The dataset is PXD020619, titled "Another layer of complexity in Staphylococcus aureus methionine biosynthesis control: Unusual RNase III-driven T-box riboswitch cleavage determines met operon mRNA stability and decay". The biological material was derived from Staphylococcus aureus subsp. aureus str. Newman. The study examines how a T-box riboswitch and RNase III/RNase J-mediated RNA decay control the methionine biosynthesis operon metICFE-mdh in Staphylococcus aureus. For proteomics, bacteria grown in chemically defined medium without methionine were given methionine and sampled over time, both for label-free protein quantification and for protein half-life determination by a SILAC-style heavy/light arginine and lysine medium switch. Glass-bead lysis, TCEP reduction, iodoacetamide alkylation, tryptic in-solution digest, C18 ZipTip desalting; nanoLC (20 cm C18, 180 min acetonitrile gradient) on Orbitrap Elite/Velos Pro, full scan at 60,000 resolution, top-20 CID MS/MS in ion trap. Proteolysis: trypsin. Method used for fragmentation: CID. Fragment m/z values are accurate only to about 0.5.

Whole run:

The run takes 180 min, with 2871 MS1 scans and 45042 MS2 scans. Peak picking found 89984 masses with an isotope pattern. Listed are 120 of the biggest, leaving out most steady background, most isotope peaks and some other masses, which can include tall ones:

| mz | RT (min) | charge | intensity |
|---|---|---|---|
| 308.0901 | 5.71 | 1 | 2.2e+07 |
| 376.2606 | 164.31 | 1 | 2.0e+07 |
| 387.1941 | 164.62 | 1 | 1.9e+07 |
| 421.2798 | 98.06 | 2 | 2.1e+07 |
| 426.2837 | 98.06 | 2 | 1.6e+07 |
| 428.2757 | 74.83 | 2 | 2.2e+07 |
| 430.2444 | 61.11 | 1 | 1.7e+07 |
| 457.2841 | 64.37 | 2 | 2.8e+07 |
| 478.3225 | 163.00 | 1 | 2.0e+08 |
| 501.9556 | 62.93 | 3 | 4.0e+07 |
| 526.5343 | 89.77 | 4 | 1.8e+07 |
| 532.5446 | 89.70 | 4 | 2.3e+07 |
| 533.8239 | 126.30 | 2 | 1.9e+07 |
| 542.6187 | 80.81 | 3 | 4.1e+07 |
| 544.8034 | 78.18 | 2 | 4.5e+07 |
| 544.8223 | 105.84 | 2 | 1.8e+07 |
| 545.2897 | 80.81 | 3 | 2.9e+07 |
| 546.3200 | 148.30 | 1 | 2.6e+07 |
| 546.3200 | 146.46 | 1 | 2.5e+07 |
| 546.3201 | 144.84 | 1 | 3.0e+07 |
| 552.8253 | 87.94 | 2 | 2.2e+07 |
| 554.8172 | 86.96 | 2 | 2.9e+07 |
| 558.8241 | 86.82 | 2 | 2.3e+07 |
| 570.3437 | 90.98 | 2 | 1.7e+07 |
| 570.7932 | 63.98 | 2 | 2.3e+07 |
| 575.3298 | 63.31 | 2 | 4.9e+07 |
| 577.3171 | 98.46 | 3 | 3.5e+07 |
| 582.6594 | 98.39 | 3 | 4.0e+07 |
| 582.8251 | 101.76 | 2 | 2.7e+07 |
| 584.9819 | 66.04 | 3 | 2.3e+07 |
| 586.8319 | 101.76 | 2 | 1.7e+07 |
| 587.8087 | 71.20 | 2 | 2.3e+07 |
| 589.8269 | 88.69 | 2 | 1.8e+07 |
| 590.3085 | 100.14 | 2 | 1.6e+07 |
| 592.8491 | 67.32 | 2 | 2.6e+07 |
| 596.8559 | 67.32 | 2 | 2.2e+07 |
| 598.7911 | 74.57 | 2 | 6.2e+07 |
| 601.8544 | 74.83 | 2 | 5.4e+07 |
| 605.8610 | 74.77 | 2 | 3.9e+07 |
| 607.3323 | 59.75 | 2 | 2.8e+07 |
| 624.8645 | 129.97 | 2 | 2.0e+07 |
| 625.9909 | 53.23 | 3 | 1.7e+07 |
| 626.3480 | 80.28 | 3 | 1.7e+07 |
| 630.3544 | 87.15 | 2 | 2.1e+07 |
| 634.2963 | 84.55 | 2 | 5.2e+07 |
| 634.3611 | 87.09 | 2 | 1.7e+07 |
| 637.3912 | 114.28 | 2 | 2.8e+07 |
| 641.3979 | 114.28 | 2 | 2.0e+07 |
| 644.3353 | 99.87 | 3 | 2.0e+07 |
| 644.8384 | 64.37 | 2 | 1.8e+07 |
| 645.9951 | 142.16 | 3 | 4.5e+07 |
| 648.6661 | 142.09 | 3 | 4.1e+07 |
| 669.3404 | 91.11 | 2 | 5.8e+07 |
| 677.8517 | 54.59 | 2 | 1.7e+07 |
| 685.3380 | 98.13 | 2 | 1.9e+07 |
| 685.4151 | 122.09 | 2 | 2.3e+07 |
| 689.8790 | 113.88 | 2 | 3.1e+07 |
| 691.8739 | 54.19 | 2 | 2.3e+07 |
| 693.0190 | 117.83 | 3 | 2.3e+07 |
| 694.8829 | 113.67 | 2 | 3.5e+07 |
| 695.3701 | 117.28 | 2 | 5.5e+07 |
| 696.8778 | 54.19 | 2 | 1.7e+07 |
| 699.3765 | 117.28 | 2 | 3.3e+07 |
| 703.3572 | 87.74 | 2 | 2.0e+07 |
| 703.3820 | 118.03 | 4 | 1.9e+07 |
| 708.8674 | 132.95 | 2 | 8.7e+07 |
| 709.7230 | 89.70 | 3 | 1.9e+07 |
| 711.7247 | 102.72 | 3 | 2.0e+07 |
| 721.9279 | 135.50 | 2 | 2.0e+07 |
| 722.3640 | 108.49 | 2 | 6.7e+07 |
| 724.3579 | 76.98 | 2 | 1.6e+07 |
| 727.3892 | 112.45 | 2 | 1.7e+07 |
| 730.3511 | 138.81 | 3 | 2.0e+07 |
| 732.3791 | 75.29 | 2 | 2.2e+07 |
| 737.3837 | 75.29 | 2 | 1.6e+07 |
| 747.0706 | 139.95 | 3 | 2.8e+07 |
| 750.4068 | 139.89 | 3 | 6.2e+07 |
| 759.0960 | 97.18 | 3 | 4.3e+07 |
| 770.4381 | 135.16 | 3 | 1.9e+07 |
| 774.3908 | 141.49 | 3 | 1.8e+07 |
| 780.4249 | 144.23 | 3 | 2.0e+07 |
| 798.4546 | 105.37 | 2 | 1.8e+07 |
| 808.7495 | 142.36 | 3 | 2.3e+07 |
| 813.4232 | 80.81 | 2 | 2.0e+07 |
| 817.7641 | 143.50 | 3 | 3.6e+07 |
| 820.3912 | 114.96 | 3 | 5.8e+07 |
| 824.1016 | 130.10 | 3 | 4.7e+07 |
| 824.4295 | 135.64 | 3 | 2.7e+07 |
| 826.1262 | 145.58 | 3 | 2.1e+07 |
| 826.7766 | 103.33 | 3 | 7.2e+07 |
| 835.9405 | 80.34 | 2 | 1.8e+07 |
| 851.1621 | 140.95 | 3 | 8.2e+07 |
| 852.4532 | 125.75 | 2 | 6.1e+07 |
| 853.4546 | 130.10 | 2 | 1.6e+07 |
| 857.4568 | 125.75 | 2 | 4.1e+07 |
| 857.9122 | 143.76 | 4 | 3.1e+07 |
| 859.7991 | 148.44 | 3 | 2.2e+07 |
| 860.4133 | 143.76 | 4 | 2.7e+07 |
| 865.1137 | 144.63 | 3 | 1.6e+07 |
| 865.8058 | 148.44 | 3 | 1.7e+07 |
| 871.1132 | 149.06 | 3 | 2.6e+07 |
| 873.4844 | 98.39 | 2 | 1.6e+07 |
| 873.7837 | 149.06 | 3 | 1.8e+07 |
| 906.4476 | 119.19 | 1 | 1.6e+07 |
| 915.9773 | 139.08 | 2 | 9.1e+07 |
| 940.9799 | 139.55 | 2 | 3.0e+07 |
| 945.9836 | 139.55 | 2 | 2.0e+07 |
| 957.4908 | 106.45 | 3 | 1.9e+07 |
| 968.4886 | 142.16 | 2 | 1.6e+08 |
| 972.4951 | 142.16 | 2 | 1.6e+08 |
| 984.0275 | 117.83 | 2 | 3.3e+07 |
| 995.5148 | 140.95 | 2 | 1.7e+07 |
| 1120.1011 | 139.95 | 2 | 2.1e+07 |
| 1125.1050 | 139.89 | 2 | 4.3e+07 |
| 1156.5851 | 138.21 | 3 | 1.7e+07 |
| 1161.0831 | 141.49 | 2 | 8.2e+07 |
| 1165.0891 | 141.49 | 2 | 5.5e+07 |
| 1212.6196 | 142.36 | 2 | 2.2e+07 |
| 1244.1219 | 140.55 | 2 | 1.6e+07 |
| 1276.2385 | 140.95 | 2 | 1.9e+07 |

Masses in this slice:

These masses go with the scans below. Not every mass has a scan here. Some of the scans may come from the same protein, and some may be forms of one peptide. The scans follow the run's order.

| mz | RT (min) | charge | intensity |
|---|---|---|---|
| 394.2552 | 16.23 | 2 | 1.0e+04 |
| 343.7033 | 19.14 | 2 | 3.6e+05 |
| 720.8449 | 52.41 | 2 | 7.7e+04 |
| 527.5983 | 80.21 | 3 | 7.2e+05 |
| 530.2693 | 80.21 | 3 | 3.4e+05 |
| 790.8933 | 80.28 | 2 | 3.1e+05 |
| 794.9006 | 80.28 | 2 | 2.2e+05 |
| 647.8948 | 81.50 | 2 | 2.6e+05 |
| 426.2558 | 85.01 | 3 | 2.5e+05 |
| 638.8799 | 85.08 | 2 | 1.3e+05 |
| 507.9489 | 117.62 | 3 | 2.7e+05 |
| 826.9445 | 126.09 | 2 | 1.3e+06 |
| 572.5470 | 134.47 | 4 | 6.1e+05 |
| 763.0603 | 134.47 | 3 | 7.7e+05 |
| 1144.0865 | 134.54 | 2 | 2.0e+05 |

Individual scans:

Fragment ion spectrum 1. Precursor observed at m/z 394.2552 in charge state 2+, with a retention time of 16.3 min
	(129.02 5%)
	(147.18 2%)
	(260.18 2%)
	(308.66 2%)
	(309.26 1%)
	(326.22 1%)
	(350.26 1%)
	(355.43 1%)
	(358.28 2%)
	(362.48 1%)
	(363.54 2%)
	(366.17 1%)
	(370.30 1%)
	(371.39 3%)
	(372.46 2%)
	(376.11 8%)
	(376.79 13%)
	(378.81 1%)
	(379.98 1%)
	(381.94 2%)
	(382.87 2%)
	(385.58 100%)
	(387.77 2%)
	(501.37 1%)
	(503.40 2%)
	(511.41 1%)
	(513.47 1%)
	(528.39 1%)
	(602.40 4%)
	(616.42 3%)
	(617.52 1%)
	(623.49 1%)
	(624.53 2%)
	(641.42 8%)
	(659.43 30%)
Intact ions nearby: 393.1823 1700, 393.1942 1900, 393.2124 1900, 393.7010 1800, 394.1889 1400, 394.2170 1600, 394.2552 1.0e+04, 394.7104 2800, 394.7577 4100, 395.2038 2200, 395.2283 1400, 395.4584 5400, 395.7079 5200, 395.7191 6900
Peak assignments: y(1) +K = 147.18; y(5) = 602.40; y(6) +G = 659.43; y(1)-H2O = 129.02; y(3)-NH3 = 371.39; b(6)-NH3 = 624.53; precursor-H2O++ = 385.58
Best hit: KGTIQIK (0.98)

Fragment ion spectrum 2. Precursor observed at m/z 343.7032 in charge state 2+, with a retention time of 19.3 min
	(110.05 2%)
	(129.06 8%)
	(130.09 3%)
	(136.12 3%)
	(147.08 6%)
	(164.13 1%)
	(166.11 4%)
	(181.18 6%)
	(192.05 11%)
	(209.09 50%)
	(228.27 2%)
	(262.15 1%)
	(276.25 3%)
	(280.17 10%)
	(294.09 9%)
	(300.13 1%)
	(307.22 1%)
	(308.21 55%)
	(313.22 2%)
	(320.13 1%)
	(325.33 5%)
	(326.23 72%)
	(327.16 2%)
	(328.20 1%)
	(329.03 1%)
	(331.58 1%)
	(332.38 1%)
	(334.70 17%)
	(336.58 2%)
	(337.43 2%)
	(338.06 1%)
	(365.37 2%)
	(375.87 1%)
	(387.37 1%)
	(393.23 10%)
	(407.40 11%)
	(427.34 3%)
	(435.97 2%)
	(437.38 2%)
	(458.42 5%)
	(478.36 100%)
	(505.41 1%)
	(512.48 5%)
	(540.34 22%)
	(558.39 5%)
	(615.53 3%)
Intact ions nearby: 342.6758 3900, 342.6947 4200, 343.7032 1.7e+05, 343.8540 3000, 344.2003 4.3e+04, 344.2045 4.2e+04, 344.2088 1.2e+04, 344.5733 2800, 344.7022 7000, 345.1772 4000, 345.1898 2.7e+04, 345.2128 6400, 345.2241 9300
Peak assignments: nothing assigned
Best hit: unknown

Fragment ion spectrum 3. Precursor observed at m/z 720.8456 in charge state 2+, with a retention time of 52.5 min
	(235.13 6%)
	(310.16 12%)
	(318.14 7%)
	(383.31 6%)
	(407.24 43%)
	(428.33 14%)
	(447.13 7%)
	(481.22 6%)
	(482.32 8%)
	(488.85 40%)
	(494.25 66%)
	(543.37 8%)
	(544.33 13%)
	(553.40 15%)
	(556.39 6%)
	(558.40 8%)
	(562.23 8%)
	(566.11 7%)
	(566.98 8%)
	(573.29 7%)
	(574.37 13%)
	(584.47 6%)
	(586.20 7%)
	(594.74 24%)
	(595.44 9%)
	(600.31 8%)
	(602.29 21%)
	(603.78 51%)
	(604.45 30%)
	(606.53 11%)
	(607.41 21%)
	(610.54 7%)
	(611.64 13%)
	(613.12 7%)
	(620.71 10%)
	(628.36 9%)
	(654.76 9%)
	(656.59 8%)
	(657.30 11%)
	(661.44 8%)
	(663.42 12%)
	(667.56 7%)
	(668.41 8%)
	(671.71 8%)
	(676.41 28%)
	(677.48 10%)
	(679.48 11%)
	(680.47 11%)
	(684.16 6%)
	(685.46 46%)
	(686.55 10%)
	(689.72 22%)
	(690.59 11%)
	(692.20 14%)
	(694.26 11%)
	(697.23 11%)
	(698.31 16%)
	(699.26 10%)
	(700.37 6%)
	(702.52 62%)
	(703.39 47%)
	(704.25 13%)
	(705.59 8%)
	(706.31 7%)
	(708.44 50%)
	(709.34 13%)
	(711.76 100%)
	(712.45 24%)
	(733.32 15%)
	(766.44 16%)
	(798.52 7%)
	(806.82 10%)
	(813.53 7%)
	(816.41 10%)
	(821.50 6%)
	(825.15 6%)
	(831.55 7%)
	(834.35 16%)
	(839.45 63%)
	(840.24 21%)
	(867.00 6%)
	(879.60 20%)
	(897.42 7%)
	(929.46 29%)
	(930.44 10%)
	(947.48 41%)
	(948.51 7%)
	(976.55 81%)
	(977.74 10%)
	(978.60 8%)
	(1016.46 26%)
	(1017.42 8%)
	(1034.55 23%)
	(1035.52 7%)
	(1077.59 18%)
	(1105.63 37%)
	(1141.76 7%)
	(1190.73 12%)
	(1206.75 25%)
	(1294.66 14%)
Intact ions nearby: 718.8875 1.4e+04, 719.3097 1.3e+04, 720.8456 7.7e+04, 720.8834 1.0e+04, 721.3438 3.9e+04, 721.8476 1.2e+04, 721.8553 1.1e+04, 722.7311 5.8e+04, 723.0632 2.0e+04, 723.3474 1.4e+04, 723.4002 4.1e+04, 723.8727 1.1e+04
Peak assignments: y(2) +YK = 310.16; y(3) +P = 407.24; y(4) +S = 494.25; y(5) +I = 607.41; y(6) +T = 708.44; y(7) +M = 839.45; y(8) +H = 976.55; y(8)++ = 488.85; y(9) +E = 1105.63; y(9)++ = 553.40; y(10) +T = 1206.75; y(10)++ = 603.78; y(11)++ +Y = 685.46; b(2) +AY = 235.13; b(5) +TEH = 602.29; b(6) +M = 733.32; b(7) +T = 834.35; b(8) +I = 947.48; b(9) +S = 1034.55; b(11) +PY = 1294.66; y(7)-H2O = 821.50; b(3)-H2O = 318.14; b(4)-H2O = 447.13; b(7)-H2O = 816.41; b(8)-H2O = 929.46; b(9)-H2O = 1016.46; a(5) = 574.37; precursor-H2O++ = 711.76; y(6) isotope = 709.34; b(8)-H2O isotope = 930.44; b(8) isotope = 948.51; y(8) isotope = 977.74; b(9)-H2O isotope = 1017.42; b(9) isotope = 1035.52
Best hit: AYTEHMTISPYK (0.99)

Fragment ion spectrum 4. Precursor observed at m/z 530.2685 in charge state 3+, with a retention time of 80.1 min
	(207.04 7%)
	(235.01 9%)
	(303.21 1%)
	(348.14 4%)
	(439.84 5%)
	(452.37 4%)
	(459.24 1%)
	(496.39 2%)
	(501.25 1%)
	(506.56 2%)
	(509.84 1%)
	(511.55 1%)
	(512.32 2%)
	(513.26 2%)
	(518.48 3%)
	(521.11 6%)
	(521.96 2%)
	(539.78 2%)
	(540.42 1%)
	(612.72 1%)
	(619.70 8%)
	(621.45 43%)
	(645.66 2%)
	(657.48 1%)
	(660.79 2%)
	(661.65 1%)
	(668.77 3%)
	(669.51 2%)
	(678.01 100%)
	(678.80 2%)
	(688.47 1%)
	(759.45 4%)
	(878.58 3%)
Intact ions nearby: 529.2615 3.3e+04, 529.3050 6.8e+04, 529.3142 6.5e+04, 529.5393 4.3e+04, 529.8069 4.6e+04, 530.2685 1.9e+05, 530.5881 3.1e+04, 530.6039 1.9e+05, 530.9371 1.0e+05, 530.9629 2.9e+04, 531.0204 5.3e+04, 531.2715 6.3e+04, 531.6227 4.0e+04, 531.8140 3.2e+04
Peak assignments: y(6) = 878.58; y(6)++ = 439.84; y(7)++ +L = 496.39; y(8)++ +S = 539.78; y(9)++ +Y = 621.45; y(10)++ +L = 678.01; y(10)+++ = 452.37; y(11)++ +Y = 759.45; b(2) +AY = 235.01; b(3) +L = 348.14; y(10)-H2O++ = 668.77; a(2) = 207.04
Best hit: AYLYSLPYHYYK[Label:13C(6)15N(2)] (0.99)

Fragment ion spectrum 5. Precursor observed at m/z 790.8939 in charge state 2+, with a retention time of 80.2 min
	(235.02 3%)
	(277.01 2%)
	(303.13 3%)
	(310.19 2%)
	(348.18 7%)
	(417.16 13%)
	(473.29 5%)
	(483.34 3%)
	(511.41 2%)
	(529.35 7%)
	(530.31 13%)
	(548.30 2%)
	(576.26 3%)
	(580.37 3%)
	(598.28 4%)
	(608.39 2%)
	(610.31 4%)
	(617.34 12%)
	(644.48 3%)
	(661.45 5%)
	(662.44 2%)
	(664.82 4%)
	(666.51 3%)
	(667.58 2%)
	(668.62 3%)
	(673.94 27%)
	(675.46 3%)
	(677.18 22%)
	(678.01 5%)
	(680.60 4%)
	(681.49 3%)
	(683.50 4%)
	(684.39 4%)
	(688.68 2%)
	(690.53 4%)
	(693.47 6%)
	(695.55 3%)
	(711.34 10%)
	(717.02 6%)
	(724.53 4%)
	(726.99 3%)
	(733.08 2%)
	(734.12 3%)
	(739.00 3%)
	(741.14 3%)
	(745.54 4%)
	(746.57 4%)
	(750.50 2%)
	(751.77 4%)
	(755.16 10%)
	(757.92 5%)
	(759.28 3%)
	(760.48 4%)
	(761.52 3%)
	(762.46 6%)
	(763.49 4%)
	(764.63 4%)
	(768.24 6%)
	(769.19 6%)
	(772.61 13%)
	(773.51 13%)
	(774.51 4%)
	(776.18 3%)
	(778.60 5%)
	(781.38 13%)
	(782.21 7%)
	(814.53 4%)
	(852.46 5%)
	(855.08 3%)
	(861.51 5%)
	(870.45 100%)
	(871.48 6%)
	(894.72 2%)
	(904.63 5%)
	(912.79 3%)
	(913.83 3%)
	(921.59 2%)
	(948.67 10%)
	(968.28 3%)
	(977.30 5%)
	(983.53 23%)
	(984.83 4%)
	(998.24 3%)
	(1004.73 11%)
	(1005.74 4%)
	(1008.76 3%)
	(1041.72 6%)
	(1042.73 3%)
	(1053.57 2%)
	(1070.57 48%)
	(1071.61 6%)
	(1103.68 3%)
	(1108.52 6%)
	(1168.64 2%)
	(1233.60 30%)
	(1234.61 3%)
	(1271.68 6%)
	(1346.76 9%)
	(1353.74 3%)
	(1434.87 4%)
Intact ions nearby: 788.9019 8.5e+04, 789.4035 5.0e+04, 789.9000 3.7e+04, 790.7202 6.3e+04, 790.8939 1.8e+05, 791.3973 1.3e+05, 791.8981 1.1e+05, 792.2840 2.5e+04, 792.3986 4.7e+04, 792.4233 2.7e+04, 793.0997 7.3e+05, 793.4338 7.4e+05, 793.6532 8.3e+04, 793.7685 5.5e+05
Against scan 4, this peptide measures about 8.01 Da lighter. Recurring here: scan 4's b(3). Moved by the same mass, divided by the ion's charge: scan 4's y(6) to 870.45, y(9)++ to 617.34, y(10)++ to 673.94.
Peak assignments: y(2) +YK = 310.19; y(3) +Y = 473.29; y(4) +H = 610.31; y(6) +PY = 870.45; y(7) +L = 983.53; y(8) +S = 1070.57; y(9) +Y = 1233.60; y(9)++ = 617.34; y(10) +L = 1346.76; y(10)++ = 673.94; b(3) +AYL = 348.18; b(4) +Y = 511.41; b(5) +S = 598.28; b(6) +L = 711.34; b(9) +PYH = 1108.52; b(10) +Y = 1271.68; y(6)-H2O = 852.46; y(8)-NH3 = 1053.57; b(5)-H2O = 580.37; b(6)-H2O = 693.47; a(4) = 483.34; y(6) isotope = 871.48; y(8) isotope = 1071.61; y(9) isotope = 1234.61
Best hit: AYLYSLPYHYYK (0.99)

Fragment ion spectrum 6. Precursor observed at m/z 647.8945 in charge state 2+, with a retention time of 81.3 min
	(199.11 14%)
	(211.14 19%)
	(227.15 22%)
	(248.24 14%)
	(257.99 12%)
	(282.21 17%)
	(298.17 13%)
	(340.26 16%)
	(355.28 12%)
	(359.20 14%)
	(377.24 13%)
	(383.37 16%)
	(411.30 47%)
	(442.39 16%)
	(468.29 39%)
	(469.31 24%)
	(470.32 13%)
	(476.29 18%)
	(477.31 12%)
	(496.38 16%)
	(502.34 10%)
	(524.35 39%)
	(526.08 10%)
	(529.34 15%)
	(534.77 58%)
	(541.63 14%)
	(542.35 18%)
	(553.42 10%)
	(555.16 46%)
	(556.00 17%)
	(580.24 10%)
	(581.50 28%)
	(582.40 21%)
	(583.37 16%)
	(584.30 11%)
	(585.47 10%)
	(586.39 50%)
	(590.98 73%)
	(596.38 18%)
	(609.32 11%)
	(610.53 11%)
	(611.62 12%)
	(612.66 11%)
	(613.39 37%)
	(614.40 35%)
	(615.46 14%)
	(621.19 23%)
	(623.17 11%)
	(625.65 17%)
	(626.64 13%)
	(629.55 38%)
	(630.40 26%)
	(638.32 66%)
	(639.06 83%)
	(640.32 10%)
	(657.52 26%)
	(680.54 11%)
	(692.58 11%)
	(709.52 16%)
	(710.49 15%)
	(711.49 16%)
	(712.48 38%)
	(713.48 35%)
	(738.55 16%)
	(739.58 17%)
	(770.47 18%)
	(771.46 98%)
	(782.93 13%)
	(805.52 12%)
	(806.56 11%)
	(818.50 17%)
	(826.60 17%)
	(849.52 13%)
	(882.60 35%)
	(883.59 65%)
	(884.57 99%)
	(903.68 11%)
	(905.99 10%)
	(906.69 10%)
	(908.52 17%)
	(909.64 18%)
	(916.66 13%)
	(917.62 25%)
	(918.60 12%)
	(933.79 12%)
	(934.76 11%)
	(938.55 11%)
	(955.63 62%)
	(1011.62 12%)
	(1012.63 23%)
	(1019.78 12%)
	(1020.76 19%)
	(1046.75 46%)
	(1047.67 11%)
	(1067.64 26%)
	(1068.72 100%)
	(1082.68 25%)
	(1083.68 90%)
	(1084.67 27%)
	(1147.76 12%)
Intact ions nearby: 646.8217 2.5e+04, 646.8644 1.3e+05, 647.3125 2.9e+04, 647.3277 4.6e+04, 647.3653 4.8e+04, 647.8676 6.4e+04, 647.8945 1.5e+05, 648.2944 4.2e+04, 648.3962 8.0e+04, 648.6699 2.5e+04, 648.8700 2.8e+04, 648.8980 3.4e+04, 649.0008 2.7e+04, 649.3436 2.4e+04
Peak assignments: y(3) +SLK[Label:13C(6)15N(2)] = 355.28; y(4) +S = 442.39; y(5) +S = 529.34; y(6) +G = 586.39; y(7) +A = 657.52; y(8) +N = 771.46; y(9) +I = 884.57; y(10) +A = 955.63; y(11) +L = 1068.72; y(11)++ = 534.77; b(2) +LI = 227.15; b(3) +L = 340.26; b(4) +A = 411.30; b(5) +I = 524.35; b(7) +NA = 709.52; b(7)-NH3 = 692.58; a(2) = 199.11; a(4) = 383.37; a(5) = 496.38; precursor-H2O++ = 639.06
Best hit: LILAINAGSSSLK[Label:13C(6)15N(2)] (0.99)

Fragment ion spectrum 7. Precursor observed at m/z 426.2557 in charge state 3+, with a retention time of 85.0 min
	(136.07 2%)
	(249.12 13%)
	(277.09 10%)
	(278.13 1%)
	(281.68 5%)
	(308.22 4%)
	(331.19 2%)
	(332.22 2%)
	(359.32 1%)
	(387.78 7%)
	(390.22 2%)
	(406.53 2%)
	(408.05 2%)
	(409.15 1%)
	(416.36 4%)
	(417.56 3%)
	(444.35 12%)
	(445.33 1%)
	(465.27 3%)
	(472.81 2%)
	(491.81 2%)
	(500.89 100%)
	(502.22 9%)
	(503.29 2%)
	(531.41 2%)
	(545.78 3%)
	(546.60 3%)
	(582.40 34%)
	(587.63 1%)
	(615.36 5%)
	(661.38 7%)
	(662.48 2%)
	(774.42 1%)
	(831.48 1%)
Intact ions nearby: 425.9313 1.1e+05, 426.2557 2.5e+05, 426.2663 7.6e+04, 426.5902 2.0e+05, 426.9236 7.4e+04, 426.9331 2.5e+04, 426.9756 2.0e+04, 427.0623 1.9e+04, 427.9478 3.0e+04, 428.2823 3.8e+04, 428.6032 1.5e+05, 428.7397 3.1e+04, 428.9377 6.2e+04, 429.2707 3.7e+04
Peak assignments: y(7) = 774.42; y(7)++ = 387.78; y(8)++ +L = 444.35; y(9)++ +L = 500.89; y(10)++ +Y = 582.40; b(2) +LY = 277.09; a(2) = 249.12; imm(Y) = 136.07
Best hit: LYLLDKGDVLK (0.99)

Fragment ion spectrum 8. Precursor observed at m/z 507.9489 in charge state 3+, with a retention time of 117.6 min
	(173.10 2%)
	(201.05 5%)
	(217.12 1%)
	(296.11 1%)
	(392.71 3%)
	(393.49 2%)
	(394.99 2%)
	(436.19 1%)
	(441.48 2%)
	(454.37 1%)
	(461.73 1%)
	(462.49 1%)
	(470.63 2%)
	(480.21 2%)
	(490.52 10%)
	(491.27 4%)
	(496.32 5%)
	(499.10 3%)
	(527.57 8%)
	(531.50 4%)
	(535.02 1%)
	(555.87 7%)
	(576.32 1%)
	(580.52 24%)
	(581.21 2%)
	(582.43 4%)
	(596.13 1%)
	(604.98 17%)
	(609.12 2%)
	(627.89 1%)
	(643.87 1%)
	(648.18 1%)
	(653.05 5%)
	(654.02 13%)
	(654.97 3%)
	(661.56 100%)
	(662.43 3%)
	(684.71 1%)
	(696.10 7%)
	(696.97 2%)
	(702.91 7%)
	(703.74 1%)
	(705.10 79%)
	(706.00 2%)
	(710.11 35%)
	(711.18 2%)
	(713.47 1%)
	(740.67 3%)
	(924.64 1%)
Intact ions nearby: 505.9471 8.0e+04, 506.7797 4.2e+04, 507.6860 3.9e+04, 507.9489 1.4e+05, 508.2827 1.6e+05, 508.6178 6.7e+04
Peak assignments: y(4) = 582.43; y(5) +Q = 710.11; y(8)++ +HDV = 531.50; y(9)++ +F = 604.98; y(10)++ +L = 661.56; y(10)+++ = 441.48; y(11)++ +S = 705.10; b(2) +LS = 201.05; b(5)-H2O = 580.52; a(2) = 173.10; y(5) isotope = 711.18
Best hit: LSLFHDVQQWLK[Label:13C(6)15N(2)] (0.99)

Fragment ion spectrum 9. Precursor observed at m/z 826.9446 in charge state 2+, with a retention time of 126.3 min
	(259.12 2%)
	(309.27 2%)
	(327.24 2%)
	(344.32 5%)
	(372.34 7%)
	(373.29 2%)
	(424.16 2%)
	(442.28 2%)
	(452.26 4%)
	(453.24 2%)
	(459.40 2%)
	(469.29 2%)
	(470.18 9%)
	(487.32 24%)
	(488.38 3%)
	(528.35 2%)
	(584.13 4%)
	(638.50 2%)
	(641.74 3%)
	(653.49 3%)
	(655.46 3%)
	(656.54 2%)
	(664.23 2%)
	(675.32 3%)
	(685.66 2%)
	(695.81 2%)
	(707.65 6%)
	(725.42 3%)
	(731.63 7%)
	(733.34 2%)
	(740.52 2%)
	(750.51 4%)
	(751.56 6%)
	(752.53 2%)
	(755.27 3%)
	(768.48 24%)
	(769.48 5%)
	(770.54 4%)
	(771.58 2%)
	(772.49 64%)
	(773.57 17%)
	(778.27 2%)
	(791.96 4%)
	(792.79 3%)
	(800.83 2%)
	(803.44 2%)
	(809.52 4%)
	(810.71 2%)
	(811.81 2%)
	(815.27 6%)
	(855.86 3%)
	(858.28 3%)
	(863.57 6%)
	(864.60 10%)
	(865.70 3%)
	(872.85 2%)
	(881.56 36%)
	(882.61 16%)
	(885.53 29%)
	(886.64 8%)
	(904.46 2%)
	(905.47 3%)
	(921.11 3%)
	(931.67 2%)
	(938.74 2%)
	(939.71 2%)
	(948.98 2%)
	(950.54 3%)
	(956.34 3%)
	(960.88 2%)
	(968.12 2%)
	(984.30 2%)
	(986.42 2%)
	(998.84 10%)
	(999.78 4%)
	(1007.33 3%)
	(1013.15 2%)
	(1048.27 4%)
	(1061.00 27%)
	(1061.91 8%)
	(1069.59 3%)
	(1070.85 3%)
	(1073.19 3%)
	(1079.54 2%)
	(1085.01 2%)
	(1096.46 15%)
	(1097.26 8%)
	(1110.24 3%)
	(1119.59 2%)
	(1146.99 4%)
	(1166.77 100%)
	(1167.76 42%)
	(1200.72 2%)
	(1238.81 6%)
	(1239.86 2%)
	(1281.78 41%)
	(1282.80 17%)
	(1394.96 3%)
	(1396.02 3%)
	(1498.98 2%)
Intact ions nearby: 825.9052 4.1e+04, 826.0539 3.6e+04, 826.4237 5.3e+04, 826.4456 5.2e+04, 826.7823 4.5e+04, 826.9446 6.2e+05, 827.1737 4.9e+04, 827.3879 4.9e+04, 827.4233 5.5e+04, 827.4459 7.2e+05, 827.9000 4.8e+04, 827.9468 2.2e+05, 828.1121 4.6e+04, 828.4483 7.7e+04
Peak assignments: y(4) = 528.35; y(5) +F = 675.32; y(6) +P = 772.49; y(7) +I = 885.53; y(8) +L = 998.84; y(10) +PA = 1166.77; y(11) +D = 1281.78; y(12) +I = 1394.96; b(3) +SGN = 259.12; b(4) +I = 372.34; b(5) +D = 487.32; b(7) +PA = 655.46; b(8) +L = 768.48; b(9) +I = 881.56; b(12) +PFI = 1238.81; b(14) +ME = 1498.98; b(5)-H2O = 469.29; b(5)-NH3 = 470.18; b(8)-H2O = 750.51; b(9)-H2O = 863.57; b(9)-NH3 = 864.60; a(4) = 344.32; b(4) isotope = 373.29; b(5) isotope = 488.38; b(8) isotope = 769.48; y(6) isotope = 773.57; b(9)-NH3 isotope = 865.70; b(9) isotope = 882.61; y(7) isotope = 886.64; y(8) isotope = 999.78; y(10) isotope = 1167.76; b(12) isotope = 1239.86; y(11) isotope = 1282.80; y(12) isotope = 1396.02
Best hit: SGNIDPALIPFIMEK[Label:13C(6)15N(2)] (0.99)

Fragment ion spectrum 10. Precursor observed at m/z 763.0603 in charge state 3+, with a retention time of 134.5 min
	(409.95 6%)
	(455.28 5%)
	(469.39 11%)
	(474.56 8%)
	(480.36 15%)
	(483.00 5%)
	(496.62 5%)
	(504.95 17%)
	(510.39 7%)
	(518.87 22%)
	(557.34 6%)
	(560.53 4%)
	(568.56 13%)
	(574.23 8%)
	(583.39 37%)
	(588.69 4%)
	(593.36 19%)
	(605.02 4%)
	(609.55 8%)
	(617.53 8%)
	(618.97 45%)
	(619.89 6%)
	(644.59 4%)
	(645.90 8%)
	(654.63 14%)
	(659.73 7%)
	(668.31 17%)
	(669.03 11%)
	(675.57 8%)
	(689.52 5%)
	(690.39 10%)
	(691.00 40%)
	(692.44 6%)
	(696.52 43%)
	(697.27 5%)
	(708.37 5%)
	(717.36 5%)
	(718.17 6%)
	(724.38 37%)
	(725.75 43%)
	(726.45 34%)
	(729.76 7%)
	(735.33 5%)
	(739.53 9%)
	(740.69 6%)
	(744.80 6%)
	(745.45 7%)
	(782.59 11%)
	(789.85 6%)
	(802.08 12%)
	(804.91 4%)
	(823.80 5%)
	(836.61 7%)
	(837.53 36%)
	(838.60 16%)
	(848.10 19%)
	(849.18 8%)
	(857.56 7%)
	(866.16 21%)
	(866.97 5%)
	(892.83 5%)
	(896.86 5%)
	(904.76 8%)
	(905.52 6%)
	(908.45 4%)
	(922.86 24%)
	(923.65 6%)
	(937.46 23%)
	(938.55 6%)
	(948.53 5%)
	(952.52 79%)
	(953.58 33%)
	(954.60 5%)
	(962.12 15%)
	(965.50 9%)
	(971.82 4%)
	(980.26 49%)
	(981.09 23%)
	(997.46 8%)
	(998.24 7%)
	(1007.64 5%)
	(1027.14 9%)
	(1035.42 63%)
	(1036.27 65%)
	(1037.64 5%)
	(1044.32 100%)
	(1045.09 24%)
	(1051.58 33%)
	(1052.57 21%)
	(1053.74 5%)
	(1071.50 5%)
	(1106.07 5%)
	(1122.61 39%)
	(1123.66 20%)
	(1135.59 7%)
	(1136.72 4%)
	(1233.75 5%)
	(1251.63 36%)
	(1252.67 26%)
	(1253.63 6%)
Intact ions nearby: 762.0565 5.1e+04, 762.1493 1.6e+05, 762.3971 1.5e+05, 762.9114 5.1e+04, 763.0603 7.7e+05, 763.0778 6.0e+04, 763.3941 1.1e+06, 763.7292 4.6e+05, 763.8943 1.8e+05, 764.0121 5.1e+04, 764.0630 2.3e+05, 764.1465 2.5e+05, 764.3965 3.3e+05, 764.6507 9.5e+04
Peak assignments: y(4) = 480.36; y(5) +L = 593.36; y(6) +M = 724.38; y(7) +I = 837.53; y(8) +D = 952.52; y(9) +V = 1051.58; y(10) +A = 1122.61; y(11) +E = 1251.63; y(14)++ +DHV = 802.08; y(15)++ +K = 866.16; y(16)++ +I = 922.86; y(17)++ +D = 980.26; y(18)++ +Q = 1044.32; y(18)+++ = 696.52; b(5) = 557.34; b(8) +KDH = 937.46; b(8)++ = 469.39; b(9)++ +V = 518.87; b(10)++ +E = 583.39; b(11)++ +A = 618.97; b(13)++ +VD = 725.75; b(14)++ +I = 782.59; b(15)++ +M = 848.10; b(16)++ +L = 904.76; b(17)++ +D = 962.12; y(11)-H2O++ = 617.53; b(12)++ or b(6)-NH3 = 668.31; y(7) isotope = 838.60; b(8) isotope = 938.55; y(8) isotope = 953.58; y(9) isotope = 1052.57; y(10) isotope = 1123.66; y(11) isotope = 1252.67
Best hit: TVQDIKDHVEAVDIMLDAFK (0.99)

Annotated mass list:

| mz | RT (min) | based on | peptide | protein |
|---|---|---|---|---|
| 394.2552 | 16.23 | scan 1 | KGTIQIK | Allophanate hydrolase subunit 2 (A0A0H3KF20) |
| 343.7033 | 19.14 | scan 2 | no label | - |
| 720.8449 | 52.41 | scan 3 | AYTEHMTISPYK | Allophanate hydrolase subunit 2 (A0A0H3KF20) |
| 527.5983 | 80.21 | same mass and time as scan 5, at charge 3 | AYLYSLPYHYYK | ackA |
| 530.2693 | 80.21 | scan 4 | AYLYSLPYHYYK[Label:13C(6)15N(2)] | ackA |
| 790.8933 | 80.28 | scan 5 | AYLYSLPYHYYK | ackA |
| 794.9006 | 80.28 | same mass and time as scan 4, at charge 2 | AYLYSLPYHYYK[Label:13C(6)15N(2)] | ackA |
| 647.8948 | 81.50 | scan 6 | LILAINAGSSSLK[Label:13C(6)15N(2)] | ackA |
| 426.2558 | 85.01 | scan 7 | LYLLDKGDVLK | Allophanate hydrolase subunit 2 (A0A0H3KF20) |
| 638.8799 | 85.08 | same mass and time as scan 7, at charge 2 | LYLLDKGDVLK | Allophanate hydrolase subunit 2 (A0A0H3KF20) |
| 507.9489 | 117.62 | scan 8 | LSLFHDVQQWLK[Label:13C(6)15N(2)] | YhaN AAA domain-containing protein (A0A0H3K8Z9) |
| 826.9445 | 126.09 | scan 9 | SGNIDPALIPFIMEK[Label:13C(6)15N(2)] | ackA |
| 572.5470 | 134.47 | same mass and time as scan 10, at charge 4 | TVQDIKDHVEAVDIMLDAFK | ackA |
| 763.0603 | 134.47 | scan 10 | TVQDIKDHVEAVDIMLDAFK | ackA |
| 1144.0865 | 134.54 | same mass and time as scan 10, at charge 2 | TVQDIKDHVEAVDIMLDAFK | ackA |

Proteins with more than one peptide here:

- Scans 1, 3 and 7: 3 peptides of Allophanate hydrolase subunit 2 (NWMN_0686, A0A0H3KF20). These scans cover residues 80-102 and 249-255 of its 334 residues.
- Scans 4, 5, 6, 9 and 10: 4 peptides of Acetate kinase (ackA, A6QHP5). These scans cover residues 4-16, 54-73, 158-169 and 241-255 of its 400 residues.